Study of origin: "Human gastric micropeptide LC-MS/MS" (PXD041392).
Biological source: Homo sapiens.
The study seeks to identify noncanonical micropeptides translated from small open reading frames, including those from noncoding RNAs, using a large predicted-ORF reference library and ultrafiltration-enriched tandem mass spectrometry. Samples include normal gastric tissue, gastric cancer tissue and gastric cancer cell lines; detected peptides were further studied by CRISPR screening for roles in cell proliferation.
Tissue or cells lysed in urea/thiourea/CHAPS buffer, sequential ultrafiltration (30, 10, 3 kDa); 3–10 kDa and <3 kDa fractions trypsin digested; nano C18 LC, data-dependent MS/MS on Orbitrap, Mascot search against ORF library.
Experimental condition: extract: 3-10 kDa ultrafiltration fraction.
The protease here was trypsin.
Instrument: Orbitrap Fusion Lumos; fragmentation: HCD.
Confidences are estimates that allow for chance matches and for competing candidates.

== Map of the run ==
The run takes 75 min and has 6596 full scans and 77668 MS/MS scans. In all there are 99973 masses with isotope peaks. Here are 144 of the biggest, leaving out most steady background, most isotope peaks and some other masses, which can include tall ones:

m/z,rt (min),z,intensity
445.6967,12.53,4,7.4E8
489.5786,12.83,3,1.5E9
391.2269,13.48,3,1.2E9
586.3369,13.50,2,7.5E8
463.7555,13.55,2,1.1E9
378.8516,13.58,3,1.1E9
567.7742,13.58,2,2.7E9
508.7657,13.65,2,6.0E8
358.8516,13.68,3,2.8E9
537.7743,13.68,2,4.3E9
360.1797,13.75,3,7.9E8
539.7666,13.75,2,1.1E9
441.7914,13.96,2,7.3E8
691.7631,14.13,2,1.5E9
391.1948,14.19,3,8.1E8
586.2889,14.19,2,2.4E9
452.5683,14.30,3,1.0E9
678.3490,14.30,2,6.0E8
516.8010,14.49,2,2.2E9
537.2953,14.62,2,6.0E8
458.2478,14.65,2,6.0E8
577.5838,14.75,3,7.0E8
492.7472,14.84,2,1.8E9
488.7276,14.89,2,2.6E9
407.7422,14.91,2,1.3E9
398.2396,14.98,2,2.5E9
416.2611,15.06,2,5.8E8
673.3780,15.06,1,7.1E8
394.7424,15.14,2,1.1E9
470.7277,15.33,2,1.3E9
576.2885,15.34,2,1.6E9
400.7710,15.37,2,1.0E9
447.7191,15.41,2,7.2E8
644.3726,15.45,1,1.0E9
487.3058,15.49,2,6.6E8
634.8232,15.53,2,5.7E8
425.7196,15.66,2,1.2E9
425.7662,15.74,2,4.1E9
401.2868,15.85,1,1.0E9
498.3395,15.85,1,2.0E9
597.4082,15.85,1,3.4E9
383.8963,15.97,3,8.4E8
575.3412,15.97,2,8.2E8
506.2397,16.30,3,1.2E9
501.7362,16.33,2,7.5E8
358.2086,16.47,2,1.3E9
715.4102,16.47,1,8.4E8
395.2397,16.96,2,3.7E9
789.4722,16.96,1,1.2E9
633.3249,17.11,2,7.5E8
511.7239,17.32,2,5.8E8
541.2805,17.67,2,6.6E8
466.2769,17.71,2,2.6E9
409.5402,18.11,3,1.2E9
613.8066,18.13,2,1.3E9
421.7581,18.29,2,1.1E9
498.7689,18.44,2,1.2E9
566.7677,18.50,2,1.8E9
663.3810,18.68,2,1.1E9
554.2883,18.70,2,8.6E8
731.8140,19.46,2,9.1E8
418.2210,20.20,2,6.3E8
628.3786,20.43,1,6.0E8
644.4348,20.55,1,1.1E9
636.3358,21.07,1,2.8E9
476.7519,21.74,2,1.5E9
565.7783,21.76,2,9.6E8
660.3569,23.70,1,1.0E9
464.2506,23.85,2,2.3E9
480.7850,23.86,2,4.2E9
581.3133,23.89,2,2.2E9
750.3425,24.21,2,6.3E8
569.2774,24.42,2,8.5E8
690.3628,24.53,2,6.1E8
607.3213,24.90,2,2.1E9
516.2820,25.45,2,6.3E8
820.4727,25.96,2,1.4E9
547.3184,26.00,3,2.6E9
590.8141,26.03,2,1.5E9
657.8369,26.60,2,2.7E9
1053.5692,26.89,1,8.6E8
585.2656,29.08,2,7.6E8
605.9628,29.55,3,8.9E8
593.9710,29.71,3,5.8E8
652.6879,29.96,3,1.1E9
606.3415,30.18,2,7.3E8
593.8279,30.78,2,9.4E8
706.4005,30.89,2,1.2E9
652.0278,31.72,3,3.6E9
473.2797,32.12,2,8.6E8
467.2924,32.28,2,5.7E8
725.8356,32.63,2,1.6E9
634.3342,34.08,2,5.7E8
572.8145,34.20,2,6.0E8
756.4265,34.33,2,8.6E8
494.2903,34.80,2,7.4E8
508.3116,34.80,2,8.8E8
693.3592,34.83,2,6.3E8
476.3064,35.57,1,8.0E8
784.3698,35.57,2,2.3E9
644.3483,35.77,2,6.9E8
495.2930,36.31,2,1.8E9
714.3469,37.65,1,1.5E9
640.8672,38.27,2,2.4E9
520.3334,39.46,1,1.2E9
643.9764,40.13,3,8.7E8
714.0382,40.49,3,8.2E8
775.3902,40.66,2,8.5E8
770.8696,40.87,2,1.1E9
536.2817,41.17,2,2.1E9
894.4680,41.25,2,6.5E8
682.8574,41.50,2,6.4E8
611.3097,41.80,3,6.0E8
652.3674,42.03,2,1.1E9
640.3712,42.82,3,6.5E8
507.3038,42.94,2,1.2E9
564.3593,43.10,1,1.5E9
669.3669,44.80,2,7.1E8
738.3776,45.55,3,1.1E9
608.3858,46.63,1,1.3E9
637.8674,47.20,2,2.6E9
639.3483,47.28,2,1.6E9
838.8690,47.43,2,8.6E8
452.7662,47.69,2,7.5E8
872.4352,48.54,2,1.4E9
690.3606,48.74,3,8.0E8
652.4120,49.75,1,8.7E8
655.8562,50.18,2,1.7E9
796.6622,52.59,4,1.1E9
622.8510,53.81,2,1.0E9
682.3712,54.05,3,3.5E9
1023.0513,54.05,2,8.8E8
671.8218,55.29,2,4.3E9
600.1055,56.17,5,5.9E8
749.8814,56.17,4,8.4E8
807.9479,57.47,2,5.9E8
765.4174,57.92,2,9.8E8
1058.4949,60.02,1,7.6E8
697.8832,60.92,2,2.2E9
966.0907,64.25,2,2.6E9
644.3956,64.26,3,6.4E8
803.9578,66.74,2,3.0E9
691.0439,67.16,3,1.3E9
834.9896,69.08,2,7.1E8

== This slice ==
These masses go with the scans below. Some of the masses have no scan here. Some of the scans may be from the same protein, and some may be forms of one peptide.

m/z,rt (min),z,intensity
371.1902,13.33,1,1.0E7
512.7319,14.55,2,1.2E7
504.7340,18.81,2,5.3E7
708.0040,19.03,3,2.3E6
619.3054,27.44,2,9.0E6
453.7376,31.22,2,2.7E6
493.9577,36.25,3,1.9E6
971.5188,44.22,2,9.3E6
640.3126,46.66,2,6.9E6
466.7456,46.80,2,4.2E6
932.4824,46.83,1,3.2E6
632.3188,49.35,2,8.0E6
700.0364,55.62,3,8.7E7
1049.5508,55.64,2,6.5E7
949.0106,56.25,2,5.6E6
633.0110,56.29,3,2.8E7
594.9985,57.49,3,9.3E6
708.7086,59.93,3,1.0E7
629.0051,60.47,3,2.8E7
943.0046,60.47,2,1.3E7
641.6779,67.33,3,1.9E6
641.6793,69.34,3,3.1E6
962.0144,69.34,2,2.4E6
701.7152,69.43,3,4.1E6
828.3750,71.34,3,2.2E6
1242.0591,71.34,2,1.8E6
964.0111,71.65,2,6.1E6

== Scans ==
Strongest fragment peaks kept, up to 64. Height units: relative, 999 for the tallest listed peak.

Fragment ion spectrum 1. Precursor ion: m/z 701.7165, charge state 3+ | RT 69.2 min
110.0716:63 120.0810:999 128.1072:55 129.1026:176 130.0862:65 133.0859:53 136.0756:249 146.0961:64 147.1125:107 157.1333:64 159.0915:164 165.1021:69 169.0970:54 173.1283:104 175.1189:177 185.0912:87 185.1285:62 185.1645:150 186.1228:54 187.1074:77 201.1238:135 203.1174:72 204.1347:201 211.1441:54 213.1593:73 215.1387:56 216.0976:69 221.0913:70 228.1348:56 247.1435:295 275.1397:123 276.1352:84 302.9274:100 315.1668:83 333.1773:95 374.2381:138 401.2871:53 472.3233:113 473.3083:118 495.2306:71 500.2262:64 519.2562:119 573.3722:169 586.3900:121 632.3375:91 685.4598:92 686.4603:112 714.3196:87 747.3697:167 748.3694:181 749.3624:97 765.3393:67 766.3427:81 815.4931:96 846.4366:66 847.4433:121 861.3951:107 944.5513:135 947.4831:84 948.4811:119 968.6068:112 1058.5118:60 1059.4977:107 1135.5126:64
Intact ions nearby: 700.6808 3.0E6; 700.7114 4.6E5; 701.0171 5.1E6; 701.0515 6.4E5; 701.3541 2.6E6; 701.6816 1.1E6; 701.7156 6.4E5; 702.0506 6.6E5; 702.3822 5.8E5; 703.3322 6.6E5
Call: [+26.0157]-TFYGLHQDFPSVVLVGLGK
Conf.: strong, 85%
Also possible: other - very weak, 15%
Protein: Cytosol aminopeptidase (LAP3, P28838)
Labelled peaks:
ion	m/z
immonium F	120.0810
a2	247.1435
immonium Y	136.0756
y2	204.1347
y1-18	129.1026
y4	374.2381
b2	275.1397
y6	586.3900
y5	473.3083
y10	968.6068
y1	147.1125
y7	685.4598
y2-17	187.1074
b4	495.2306
y1-17	130.0862
b9	1135.5126
immonium H	110.0716
internal GLG	228.1348
y2-18	186.1228

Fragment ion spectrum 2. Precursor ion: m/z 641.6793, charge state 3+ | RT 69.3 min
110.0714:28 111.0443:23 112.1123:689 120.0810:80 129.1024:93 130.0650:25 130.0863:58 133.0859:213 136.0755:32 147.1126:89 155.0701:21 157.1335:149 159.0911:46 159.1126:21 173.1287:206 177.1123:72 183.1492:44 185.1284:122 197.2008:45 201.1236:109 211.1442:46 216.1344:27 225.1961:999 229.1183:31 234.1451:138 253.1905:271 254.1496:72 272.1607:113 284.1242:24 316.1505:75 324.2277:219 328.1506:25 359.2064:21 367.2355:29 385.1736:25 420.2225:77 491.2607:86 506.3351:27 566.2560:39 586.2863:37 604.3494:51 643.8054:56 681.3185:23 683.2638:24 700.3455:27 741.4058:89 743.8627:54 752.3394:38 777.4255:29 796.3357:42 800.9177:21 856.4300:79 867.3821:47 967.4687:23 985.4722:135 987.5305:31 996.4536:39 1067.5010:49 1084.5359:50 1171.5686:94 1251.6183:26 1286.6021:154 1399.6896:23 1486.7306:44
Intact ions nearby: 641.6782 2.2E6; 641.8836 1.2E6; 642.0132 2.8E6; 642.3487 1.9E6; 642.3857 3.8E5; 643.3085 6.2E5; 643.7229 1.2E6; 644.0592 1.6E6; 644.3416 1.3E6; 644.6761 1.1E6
Call: [+26.0157]-LIALSIDSVEDHLAWSK
Conf.: strong, 85%
Also possible: other - very weak, 15%
Protein: Peroxiredoxin-6 (PRDX6, P30041)
Labelled peaks:
ion	m/z
a2	225.1961
a1	112.1123
b2	253.1905
b3	324.2277
internal LS-28	173.1287
y11	1286.6021
internal IA-28	157.1335
y2	234.1451
y8	985.4722
internal IA	185.1284
internal ALS	272.1607
internal LS	201.1236
y10	1171.5686
y1-18	129.1024
y6	741.4058
y1	147.1126
y4	491.2607
y7	856.4300
y3	420.2225
internal SID	316.1505
internal ALS-18	254.1496
y1-17	130.0863
y11^2+	643.8054
y13^2+	743.8627
y5	604.3494
y9	1084.5359
y9-17	1067.5010
immonium W	159.0911
y13	1486.7306
y10^2+	586.2863
internal ID	229.1183
immonium H	110.0714
b5-18	506.3351
y12^2+	700.3455
y2-18	216.1344
y12	1399.6896
y8-18	967.4687

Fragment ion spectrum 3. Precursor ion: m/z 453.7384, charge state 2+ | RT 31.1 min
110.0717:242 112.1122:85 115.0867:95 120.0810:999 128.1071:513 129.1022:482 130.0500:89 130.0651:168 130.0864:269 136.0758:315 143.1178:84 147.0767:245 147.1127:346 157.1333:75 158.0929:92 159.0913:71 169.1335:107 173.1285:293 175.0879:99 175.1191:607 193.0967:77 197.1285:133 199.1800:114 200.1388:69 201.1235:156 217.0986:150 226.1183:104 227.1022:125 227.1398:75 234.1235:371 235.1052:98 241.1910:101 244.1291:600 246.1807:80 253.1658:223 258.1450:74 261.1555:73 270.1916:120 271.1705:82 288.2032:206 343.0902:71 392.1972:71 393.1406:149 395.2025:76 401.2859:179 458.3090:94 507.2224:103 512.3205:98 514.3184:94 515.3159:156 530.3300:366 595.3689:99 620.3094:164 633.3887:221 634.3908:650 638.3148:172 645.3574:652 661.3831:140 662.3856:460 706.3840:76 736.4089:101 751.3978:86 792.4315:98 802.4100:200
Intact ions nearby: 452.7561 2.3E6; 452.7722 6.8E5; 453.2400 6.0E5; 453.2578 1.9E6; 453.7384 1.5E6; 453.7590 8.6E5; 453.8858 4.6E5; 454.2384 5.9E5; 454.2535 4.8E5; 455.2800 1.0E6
Call: NFDEILR
Conf.: very strong, 99%
Protein: Peroxiredoxin-6 (PRDX6, P30041)
Labelled peaks:
ion	m/z
immonium F	120.0810
y5	645.3574
y1	175.1191
a2	234.1235
y4	530.3300
y2	288.2032
y3	401.2859
y2-18	270.1916
y4-18	512.3205
y6	792.4315
y1-17	158.0929

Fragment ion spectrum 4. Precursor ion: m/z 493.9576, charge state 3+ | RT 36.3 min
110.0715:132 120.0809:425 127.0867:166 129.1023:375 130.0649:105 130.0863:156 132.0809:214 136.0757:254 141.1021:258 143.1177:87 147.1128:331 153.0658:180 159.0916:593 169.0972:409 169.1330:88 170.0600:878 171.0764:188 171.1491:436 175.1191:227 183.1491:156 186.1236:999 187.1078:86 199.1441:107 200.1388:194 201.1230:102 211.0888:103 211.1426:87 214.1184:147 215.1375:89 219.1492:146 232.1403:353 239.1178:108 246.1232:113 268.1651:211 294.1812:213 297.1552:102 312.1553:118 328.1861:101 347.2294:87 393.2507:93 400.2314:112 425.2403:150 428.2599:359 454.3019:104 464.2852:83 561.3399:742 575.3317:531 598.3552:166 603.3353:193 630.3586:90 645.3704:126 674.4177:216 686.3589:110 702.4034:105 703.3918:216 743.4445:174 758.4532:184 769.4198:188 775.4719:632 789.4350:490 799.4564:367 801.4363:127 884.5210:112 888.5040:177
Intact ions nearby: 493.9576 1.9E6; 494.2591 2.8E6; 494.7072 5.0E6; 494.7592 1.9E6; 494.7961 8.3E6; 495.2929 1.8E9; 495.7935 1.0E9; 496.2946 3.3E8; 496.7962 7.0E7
Call: no reliable match

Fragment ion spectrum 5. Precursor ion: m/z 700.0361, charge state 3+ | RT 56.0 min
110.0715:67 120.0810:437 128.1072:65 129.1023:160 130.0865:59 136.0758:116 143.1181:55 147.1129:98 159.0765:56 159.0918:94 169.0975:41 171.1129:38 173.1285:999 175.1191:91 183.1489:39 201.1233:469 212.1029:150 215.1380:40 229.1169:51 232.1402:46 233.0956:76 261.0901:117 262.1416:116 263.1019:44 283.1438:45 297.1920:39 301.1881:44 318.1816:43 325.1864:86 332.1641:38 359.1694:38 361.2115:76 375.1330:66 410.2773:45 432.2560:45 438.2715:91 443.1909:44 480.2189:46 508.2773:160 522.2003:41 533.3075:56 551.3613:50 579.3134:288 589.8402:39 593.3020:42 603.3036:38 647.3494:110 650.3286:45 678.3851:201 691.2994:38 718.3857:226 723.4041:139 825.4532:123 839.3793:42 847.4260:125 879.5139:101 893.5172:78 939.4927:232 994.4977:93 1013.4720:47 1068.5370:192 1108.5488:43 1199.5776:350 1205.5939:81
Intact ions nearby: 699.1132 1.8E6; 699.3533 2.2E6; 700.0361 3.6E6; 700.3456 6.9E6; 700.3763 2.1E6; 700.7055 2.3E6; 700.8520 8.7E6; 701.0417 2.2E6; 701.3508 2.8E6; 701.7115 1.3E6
Call: PGGLLLGDVAPNFEANTTVGR
Conf.: very strong, 99%
Protein: Peroxiredoxin-6 (PRDX6, P30041)
Labelled peaks:
ion	m/z
immonium F	120.0810
y7	718.3857
b3	212.1029
b8	723.4041
y8	847.4260
y6	647.3494
y9	994.4977
b5	438.2715
y1	175.1191
b4	325.1864
y11	1205.5939
b10	893.5172
y5	533.3075
b6	551.3613
y2	232.1402
y4	432.2560
a5	410.2773
y10	1108.5488
a4	297.1920
y11^2+	603.3036
internal PNF	359.1694
Probably co-isolated: TVMENFVAFVDK, charge 2, m/z 700.35; its peaks: y1 147.1129, b2 201.1233, y2 262.1416, b3 332.1641, y3 361.2115, y4 508.2773, y5 579.3134, y6 678.3851, y7 825.4532, y8 939.4927, y9 1068.5370, y10 1199.5776

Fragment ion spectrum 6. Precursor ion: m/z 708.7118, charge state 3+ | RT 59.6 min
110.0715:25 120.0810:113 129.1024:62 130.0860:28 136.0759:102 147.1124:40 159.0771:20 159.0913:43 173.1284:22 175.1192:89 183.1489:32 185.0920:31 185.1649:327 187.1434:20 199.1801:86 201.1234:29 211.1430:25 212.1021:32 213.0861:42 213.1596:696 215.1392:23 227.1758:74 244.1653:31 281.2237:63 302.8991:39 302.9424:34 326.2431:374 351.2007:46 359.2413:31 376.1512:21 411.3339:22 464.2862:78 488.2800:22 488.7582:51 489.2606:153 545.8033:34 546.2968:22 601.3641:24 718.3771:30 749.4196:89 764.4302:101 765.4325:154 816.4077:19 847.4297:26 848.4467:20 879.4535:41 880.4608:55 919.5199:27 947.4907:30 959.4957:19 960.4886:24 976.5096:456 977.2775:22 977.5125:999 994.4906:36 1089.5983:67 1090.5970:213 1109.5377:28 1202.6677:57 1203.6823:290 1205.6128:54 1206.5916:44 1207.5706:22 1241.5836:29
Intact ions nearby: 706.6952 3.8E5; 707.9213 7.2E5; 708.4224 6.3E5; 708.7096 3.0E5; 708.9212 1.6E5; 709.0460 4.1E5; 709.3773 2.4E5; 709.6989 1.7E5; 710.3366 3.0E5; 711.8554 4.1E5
Call: [+26.0157]-PGGLLLGDVAPNFEANTTVGR
Conf.: very weak, 30%
Also possible: other - moderate, 70%
Protein: Peroxiredoxin-6 (PRDX6, P30041), if the peptide is right
Labelled peaks:
ion	m/z
immonium F	120.0810
y1	175.1192
b8	749.4196
b5	464.2862
y11	1205.6128
b4	351.2007
y9	994.4906
y7	718.3771
b10	919.5199
y8	847.4297

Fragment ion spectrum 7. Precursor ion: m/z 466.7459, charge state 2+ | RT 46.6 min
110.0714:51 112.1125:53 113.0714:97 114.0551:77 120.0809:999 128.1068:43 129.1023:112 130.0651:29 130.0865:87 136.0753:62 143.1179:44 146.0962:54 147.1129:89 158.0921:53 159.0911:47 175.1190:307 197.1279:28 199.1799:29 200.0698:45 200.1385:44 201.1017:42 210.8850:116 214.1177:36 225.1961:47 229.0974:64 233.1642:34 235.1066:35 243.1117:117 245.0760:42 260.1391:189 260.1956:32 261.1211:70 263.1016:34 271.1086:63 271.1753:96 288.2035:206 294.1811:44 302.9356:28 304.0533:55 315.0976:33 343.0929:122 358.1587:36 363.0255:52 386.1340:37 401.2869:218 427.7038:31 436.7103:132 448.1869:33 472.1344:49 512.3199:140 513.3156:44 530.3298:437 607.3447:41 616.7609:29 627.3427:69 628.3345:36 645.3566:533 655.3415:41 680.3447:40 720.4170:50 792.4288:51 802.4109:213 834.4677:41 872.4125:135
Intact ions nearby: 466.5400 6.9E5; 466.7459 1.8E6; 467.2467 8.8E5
Relative to scan 3, this peptide measures about 26.01 Da heavier. Recurring here: scan 3's y1, y2, y3, y4, y5 and y6.
Call: [+26.0157]-NFDEILR
Conf.: strong, 85%
Also possible: other - very weak, 15%
Protein: Peroxiredoxin-6 (PRDX6, P30041)
Labelled peaks:
ion	m/z
immonium F	120.0809
y5	645.3566
y4	530.3298
y1	175.1190
y3	401.2869
y2	288.2035
a2	260.1391
y4-18	512.3199
a1	113.0714
y2-17	271.1753
y5-18	627.3427
b2-17	271.1086
y1-17	158.0921
y6	792.4288
internal DE	245.0760
b3-17	386.1340
internal DEI	358.1587
y5-17	628.3345
internal FD-28	235.1066
internal FD	263.1016

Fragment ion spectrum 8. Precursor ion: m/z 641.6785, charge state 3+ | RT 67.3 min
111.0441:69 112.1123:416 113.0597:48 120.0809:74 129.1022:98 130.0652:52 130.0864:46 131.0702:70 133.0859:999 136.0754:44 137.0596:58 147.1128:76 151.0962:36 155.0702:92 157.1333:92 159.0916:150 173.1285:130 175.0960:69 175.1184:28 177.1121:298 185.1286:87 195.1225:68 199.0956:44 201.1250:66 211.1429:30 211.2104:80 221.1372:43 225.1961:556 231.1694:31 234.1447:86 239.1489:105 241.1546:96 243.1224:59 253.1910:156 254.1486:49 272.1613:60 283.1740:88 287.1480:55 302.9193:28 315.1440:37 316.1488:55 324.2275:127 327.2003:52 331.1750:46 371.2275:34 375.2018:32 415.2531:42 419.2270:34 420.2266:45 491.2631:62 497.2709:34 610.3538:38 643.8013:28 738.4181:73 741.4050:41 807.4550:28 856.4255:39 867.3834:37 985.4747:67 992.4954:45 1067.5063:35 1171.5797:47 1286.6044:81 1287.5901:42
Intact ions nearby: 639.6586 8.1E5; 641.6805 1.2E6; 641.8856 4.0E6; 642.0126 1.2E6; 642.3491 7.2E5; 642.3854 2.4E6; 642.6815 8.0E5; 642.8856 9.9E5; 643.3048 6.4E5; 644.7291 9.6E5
The same precursor as scan 2, but 2 min earlier. Recurring here: scan 2's y3, y4, y6, y7, y8, y10, y11 and y11^2+.
Call: [+26.0157]-LIALSIDSVEDHLAWSK
Conf.: strong, 90%
Protein: Peroxiredoxin-6 (PRDX6, P30041)
Labelled peaks:
ion	m/z
a2	225.1961
a1	112.1123
b2	253.1910
immonium W	159.0916
b3	324.2275
y1-18	129.1022
y2	234.1447
y11	1286.6044
y1	147.1128
y8	985.4747
y4	491.2631
internal ALS	272.1613
internal SID	316.1488
internal ALS-18	254.1486
y10	1171.5797
y1-17	130.0864
y3	420.2266
y6	741.4050
y7	856.4255
y9-17	1067.5063
y11^2+	643.8013

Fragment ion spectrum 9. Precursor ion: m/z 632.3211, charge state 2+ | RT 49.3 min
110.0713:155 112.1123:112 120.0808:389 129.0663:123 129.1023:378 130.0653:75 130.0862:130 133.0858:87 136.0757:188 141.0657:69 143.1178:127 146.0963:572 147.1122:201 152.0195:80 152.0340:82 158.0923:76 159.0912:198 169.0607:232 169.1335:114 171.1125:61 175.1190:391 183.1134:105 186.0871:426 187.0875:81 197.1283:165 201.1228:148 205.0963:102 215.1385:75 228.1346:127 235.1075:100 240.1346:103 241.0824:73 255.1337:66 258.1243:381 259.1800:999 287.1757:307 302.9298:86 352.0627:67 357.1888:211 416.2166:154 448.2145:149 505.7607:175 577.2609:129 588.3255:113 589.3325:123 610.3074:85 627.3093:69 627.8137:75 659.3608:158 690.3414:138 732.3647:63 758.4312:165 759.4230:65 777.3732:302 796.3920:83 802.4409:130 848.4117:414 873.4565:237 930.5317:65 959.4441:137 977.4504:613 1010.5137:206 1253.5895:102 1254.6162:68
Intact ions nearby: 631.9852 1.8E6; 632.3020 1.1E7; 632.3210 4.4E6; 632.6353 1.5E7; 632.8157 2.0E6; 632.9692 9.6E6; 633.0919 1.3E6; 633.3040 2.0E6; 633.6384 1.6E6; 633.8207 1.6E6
Call: [+26.0157]-LFEASIETGDR
Conf.: moderate, 75%
Also possible: other - very weak, 25%
Protein: Cytosol aminopeptidase (LAP3, P28838), if the peptide is right
Labelled peaks:
ion	m/z
a2	259.1800
y9	977.4504
y8	848.4117
y1	175.1190
immonium F	120.0808
b2	287.1757
y7	777.3732
b3	416.2166
y4	448.2145
y6	690.3414
y9-18	959.4441
y5	577.2609
a1	112.1123
y1-17	158.0923

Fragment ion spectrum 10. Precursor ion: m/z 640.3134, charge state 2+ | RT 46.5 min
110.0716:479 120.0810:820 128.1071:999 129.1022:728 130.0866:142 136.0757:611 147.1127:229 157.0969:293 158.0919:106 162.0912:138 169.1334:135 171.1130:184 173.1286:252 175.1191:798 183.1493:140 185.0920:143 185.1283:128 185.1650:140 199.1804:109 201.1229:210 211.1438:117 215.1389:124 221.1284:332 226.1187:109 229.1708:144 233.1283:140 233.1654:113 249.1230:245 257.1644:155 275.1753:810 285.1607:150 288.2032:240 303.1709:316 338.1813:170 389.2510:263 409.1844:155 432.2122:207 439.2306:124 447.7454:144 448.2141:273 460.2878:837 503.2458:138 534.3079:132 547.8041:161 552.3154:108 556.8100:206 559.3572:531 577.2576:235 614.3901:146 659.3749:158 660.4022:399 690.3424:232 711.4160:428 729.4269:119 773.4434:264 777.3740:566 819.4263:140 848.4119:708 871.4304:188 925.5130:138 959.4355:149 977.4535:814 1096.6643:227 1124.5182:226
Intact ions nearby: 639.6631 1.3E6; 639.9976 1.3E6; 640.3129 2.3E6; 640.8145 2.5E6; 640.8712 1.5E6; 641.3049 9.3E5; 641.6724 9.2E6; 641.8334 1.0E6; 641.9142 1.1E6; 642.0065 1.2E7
Call: [+42.0106]-LFEASIETGDR
Conf.: strong, 85%
Also possible: other - very weak, 15%
Protein: Cytosol aminopeptidase (LAP3, P28838)
Labelled peaks:
ion	m/z
a1	128.1071
immonium F	120.0810
y9	977.4535
a2	275.1753
y1	175.1191
y8	848.4119
y7	777.3740
b2	303.1709
y4	448.2141
internal SI-28	173.1286
y5	577.2576
y6	690.3424
y10	1124.5182
internal SI	201.1229
b3	432.2122
b2-18	285.1607
y9-18	959.4355
b4	503.2458
y1-17	158.0919

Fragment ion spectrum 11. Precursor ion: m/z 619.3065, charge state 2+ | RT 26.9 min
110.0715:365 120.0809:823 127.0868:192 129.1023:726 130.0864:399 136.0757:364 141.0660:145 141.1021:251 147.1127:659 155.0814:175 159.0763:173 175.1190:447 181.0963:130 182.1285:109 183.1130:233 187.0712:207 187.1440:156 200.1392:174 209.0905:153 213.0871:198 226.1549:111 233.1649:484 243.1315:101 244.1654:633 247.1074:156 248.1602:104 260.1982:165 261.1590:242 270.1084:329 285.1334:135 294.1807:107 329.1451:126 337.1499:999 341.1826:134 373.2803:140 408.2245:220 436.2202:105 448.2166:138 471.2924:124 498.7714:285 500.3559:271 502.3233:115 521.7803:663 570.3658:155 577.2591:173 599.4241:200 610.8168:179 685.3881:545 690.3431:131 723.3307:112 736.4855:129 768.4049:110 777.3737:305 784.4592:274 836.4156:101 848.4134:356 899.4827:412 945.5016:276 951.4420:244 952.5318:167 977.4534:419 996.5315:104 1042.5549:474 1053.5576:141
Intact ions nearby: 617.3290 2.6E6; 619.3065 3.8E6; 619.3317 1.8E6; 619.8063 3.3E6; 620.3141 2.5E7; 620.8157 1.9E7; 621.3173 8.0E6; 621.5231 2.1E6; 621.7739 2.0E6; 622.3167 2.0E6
Relative to scan 10, this peptide measures about 42.01 Da lighter. The peaks in common include that scan's y1, y4, y5, y6, y7, y8 and y9. Moved by the same mass: that scan's b2 to 261.1590.
Call: LFEASIETGDR
Conf.: very strong, 99%
Protein: Cytosol aminopeptidase (LAP3, P28838)
Labelled peaks:
ion	m/z
immonium F	120.0809
a2	233.1649
y1	175.1190
y9	977.4534
y8	848.4134
y7	777.3737
b2	261.1590
y5	577.2591
y4	448.2166
y6	690.3431

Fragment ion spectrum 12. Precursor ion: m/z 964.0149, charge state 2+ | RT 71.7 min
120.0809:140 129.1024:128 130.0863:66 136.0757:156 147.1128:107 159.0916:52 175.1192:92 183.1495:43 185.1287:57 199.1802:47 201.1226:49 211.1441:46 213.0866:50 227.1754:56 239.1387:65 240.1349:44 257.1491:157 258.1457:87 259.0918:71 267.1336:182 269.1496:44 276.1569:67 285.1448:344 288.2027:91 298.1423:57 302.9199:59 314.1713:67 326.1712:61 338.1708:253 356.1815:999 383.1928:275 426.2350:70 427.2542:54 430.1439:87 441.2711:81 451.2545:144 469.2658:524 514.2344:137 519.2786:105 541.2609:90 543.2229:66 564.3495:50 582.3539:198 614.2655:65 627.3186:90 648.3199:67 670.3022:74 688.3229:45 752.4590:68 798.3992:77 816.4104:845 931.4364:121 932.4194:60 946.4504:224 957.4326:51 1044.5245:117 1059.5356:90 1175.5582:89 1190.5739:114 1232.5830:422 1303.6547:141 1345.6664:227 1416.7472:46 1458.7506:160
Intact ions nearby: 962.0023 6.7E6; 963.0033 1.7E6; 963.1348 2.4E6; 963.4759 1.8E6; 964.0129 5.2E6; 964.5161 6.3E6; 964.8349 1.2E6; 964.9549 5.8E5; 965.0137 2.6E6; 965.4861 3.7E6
Call: [+42.0106]-ELAILLGMLDPAEKDEK
Conf.: moderate, 80%
Also possible: other - very weak, 20%
Protein: Peroxiredoxin-6 (PRDX6, P30041), if the peptide is right
Labelled peaks:
ion	m/z
b3	356.1815
y7	816.4104
b4	469.2658
y11	1232.5830
b2	285.1448
b3-18	338.1708
y12	1345.6664
b5	582.3539
b2-18	267.1336
y13	1458.7506
a2	257.1491
b4-18	451.2545
y1-18	129.1024
y8	931.4364
y9	1044.5245
y1	147.1128
y4	519.2786
internal PAEKD	541.2609
y10	1175.5582
y2-18	258.1457
a4	441.2711
y7-18	798.3992
internal PAEKDE	670.3022
internal PAEK	426.2350
b7	752.4590
y5	648.3199
y2	276.1569
y1-17	130.0863
internal LDP	326.1712
internal PAE	298.1423
internal LA	185.1287
internal IL	227.1754
internal DP	213.0866
internal IL-28	199.1802

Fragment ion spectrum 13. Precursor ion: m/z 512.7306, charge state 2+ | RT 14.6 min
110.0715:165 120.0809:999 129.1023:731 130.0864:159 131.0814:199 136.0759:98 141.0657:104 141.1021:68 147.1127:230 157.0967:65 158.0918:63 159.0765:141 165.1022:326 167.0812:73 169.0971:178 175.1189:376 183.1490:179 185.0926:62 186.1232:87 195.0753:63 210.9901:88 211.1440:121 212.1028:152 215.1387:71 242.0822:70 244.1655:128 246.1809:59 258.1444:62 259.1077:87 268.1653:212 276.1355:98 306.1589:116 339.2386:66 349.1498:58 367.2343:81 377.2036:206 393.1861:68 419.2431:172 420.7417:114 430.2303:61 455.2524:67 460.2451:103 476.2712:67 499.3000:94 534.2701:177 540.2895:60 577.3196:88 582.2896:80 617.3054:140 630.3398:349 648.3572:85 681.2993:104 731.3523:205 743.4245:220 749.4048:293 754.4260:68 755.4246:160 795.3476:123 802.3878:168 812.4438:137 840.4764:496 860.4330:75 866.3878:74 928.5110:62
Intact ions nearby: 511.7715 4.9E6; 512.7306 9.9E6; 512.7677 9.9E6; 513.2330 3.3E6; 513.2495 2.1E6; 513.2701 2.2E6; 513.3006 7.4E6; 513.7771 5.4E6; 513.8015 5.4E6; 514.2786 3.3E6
Call: ASANM[+15.9949]DLMR
Conf.: very strong, 99%
Protein: Cytosol aminopeptidase (LAP3, P28838)
Labelled peaks:
ion	m/z
y1	175.1189
y6-64	731.3523
a2	131.0814
y4	534.2701
y3	419.2431
y7-64	802.3878
b3-18	212.1028
b2	159.0765
y5-64	617.3054
y6	795.3476
y2	306.1589
y5	681.2993
b2-18	141.0657
y7	866.3878
y1-17	158.0918
Probably co-isolated: GKPLMLNPR, charge 2, m/z 513.30; its peaks: b2 186.1232, y4 499.3000, y5 630.3398, y6 743.4245, b7 754.4260, y7 840.4764

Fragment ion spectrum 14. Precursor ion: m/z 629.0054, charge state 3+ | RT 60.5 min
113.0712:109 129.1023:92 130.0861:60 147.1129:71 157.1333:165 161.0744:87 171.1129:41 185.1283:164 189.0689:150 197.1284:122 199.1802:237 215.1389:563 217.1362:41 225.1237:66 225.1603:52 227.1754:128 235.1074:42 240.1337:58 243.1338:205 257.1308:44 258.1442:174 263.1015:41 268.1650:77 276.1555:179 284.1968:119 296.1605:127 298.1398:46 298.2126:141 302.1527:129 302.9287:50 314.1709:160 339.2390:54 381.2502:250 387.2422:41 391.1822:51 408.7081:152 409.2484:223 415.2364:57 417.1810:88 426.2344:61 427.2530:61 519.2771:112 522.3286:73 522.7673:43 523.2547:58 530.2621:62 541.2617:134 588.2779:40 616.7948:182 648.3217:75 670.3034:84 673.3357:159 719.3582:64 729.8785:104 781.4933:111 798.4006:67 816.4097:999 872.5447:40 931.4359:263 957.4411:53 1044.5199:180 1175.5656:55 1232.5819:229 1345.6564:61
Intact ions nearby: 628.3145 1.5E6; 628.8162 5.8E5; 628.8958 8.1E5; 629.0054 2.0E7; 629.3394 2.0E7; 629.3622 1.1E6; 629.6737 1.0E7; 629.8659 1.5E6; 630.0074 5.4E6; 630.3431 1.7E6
Call: ELAILLGMLDPAEKDEK
Conf.: very strong, 99%
Protein: Peroxiredoxin-6 (PRDX6, P30041)
Labelled peaks:
ion	m/z
y7	816.4097
a2	215.1389
y8	931.4359
internal IL-28	199.1802
y11	1232.5819
b4-18	409.2484
b2	243.1338
y11^2+	616.7948
y9	1044.5199
y2	276.1555
y2-18	258.1442
internal LA-28	157.1333
internal LA	185.1283
b3	314.1709
y12^2+	673.3357
y7^2+	408.7081
internal GM	189.0689
internal LAI	298.2126
internal PAEKD	541.2617
internal LGM	302.1527
internal IL	227.1754
b3-18	296.1605
internal LLG	284.1968
y4	519.2771
y13^2+	729.8785
y1-18	129.1023
internal GMLD	417.1810
internal GM-28	161.0744
internal PAEKDE	670.3034
y5	648.3217
b5-18	522.3286
y1	147.1129
y7-18	798.4006
b2-18	225.1237
y6	719.3582
y12	1345.6564
b4	427.2530
internal PAEK	426.2344
y1-17	130.0861
internal LLGM	415.2364
y10	1175.5656
y3	391.1822
internal PAE	298.1398
y9^2+	522.7673
internal LG	171.1129
y10^2+	588.2779

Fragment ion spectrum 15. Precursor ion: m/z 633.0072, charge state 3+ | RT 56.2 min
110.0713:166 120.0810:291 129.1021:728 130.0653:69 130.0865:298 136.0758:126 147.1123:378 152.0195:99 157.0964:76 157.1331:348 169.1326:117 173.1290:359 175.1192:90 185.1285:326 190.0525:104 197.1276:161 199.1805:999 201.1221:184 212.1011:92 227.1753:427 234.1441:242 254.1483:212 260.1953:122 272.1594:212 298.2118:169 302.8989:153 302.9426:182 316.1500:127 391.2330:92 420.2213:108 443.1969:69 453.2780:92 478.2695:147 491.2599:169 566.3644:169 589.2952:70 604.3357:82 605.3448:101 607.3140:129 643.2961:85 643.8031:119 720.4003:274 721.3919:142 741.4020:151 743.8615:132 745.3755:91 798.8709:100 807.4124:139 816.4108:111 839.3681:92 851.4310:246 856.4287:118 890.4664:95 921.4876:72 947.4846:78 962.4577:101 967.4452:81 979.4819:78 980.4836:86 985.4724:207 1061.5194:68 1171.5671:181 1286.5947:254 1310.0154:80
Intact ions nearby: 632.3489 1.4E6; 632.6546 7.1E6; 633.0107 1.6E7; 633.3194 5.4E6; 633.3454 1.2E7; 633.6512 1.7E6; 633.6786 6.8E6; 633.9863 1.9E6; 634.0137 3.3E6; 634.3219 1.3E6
Compared with scan 8, this peptide measures about 26.01 Da lighter. The peaks in common include that scan's y3, y4, y6, y7, y8, y10, y11 and y11^2+. Moved by the same mass: scan 8's b2 to 227.1753, b3 to 298.2118.
Call: LIALSIDSVEDHLAWSK
Conf.: very strong, 99%
Protein: Peroxiredoxin-6 (PRDX6, P30041)
Labelled peaks:
ion	m/z
a2	199.1805
y1-18	129.1021
b2	227.1753
y1	147.1123
y1-17	130.0865
y11	1286.5947
y2	234.1441
internal ALS	272.1594
internal ALS-18	254.1483
y8	985.4724
y10	1171.5671
y4	491.2599
b3	298.2118
immonium H	110.0713
y6	741.4020
y13^2+	743.8615
internal SID	316.1500
y11^2+	643.8031
y7	856.4287
y3	420.2213

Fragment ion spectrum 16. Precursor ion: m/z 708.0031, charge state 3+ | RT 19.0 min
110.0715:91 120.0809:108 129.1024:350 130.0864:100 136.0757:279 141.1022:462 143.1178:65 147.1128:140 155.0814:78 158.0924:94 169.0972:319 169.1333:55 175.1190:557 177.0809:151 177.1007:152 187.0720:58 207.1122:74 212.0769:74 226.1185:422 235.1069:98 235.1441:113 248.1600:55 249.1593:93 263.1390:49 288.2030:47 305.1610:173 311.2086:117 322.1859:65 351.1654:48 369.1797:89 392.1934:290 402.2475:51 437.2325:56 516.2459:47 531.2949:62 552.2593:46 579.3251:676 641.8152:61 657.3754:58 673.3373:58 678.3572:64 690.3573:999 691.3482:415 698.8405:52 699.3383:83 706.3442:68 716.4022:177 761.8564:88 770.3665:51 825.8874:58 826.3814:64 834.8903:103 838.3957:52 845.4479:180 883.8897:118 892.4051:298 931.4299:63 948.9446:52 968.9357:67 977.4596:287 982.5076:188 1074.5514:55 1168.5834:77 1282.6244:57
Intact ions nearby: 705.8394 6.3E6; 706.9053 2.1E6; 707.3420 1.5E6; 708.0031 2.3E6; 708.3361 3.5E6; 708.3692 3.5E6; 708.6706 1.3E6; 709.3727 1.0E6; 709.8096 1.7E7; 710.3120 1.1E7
Call: [+26.0157]-AAGIDEQENWHEGKENIR
Conf.: strong, 85%
Also possible: other - very weak, 15%
Protein: Cytosol aminopeptidase (LAP3, P28838)
Labelled peaks:
ion	m/z
y1	175.1190
a2	141.1022
b3	226.1185
b2	169.0972
y14^2+	892.4051
y16^2+	977.4596
y8	982.5076
y7	845.4479
y6	716.4022
y14-17^2+	883.8897
y13^2+	834.8903
y1-17	158.0924
immonium H	110.0715
y12-17^2+	761.8564
y9	1168.5834
y11^2+	706.3442
y16-17^2+	968.9357
y13-17^2+	826.3814
y4	531.2949
y10^2+	641.8152
internal EG	187.0720
y13-18^2+	825.8874
y10	1282.6244
y15^2+	948.9446
y3	402.2475
y12^2+	770.3665
y2	288.2030

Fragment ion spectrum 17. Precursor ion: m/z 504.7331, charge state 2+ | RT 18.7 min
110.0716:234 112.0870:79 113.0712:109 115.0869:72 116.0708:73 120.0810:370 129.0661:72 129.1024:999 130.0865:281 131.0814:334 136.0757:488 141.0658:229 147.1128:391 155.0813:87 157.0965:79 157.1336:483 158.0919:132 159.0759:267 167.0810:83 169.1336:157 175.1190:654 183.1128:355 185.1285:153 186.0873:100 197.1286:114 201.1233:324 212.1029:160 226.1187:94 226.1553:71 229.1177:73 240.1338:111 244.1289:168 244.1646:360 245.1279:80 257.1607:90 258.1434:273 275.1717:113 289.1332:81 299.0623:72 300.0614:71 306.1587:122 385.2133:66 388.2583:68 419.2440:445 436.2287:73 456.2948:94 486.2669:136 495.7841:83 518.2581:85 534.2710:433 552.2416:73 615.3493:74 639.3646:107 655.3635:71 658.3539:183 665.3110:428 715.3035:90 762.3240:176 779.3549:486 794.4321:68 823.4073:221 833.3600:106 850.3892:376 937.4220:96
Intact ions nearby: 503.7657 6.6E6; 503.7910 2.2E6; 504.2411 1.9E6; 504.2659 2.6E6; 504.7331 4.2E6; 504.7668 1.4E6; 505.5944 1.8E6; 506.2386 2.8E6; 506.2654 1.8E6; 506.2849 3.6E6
Compared with scan 13, the neutral mass is about 16.00 Da lighter. Shared peaks include that scan's b2, y1, y2, y3 and y4. Moved by the same mass: scan 13's y5 to 665.3110, y6 to 779.3549, y7 to 850.3892.
Call: ASANMDLMR
Conf.: very strong, 99%
Protein: Cytosol aminopeptidase (LAP3, P28838)
Labelled peaks:
ion	m/z
y1	175.1190
y6	779.3549
y3	419.2440
y4	534.2710
y5	665.3110
y7	850.3892
a2	131.0814
b2	159.0759
b2-18	141.0658
y6-17	762.3240
b3-18	212.1029
y1-17	158.0919
y2	306.1587
y7-17	833.3600
y8	937.4220
y2-17	289.1332
immonium R-17	112.0870

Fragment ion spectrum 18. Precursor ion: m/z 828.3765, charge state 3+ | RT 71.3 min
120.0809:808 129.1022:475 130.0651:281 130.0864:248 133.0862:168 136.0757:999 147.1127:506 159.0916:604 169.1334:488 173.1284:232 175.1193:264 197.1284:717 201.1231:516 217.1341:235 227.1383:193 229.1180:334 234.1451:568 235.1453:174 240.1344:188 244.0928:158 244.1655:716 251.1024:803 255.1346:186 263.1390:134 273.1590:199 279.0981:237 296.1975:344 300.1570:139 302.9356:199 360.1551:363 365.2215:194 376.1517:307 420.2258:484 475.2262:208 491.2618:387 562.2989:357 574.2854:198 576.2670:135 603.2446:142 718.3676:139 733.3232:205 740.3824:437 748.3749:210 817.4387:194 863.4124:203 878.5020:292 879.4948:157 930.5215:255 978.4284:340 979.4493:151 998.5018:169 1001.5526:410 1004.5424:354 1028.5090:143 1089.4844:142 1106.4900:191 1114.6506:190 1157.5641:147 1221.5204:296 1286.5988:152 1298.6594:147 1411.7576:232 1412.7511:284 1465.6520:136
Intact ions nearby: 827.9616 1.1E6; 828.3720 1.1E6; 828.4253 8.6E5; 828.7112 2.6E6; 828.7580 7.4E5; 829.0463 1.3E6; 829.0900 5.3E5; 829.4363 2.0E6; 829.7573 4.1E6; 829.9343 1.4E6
Call: DYPVVSIEDPFDQDDWAAWSK
Conf.: very strong, 99%
Protein: Gamma-enolase (ENO2, P09104)
Labelled peaks:
ion	m/z
immonium Y	136.0757
immonium F	120.0809
a2	251.1024
internal PV	197.1284
immonium W	159.0916
y2	234.1451
internal SI	201.1231
y1	147.1127
internal PV-28	169.1334
y3	420.2258
y1-18	129.1022
y4	491.2618
internal DPF	360.1551
y5	562.2989
internal PVV	296.1975
y8	978.4284
b3	376.1517
y10	1221.5204
y1-17	130.0864
b2	279.0981
internal SI-28	173.1284
y6	748.3749
b4	475.2262
y12^2+	733.3232
y7	863.4124
b5	574.2854
y9	1106.4900
internal DQ	244.0928
internal PFDQD	603.2446
y12	1465.6520

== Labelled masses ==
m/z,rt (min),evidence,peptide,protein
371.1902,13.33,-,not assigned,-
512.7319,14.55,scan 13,ASANM[+15.9949]DLMR,LAP3
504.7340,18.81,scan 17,ASANMDLMR,LAP3
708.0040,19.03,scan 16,[+26.0157]-AAGIDEQENWHEGKENIR,LAP3
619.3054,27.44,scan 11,LFEASIETGDR,LAP3
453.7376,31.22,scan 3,NFDEILR,PRDX6
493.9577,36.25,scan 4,not assigned,-
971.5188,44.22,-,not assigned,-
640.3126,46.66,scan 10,[+42.0106]-LFEASIETGDR,LAP3
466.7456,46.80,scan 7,[+26.0157]-NFDEILR,PRDX6
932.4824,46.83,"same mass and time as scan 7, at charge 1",[+26.0157]-NFDEILR,PRDX6
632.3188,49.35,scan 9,[+26.0157]-LFEASIETGDR (uncertain),"LAP3, if the peptide is right"
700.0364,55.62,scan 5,PGGLLLGDVAPNFEANTTVGR,PRDX6
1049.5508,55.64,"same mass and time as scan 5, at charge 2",PGGLLLGDVAPNFEANTTVGR,PRDX6
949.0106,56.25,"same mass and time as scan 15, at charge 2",LIALSIDSVEDHLAWSK,PRDX6
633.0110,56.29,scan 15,LIALSIDSVEDHLAWSK,PRDX6
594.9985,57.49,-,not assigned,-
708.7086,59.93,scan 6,[+26.0157]-PGGLLLGDVAPNFEANTTVGR (only a guess),"PRDX6, if the peptide is right"
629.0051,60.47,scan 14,ELAILLGMLDPAEKDEK,PRDX6
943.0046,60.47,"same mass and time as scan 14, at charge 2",ELAILLGMLDPAEKDEK,PRDX6
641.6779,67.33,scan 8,[+26.0157]-LIALSIDSVEDHLAWSK,PRDX6
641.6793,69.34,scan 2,[+26.0157]-LIALSIDSVEDHLAWSK,PRDX6
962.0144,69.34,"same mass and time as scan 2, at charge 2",[+26.0157]-LIALSIDSVEDHLAWSK,PRDX6
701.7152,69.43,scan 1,[+26.0157]-TFYGLHQDFPSVVLVGLGK,LAP3
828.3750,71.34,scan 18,DYPVVSIEDPFDQDDWAAWSK,ENO2
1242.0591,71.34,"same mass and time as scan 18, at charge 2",DYPVVSIEDPFDQDDWAAWSK,ENO2
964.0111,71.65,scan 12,[+42.0106]-ELAILLGMLDPAEKDEK (uncertain),"PRDX6, if the peptide is right"

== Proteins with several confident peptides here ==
- Scans 1, 10, 11, 13, 16 and 17: 4 peptides of Cytosol aminopeptidase (LAP3, P28838). These scans cover residues 85-103, 105-122, 295-303 and 418-428 of its 519 residues. Scan 9 may belong here too.
- Scans 2, 3, 5, 7, 8, 14 and 15: 4 peptides of Peroxiredoxin-6 (PRDX6, P30041). These scans cover residues 2-22, 68-84, 109-125 and 156-162 of its 224 residues. Scans 6 and 12 may belong here too.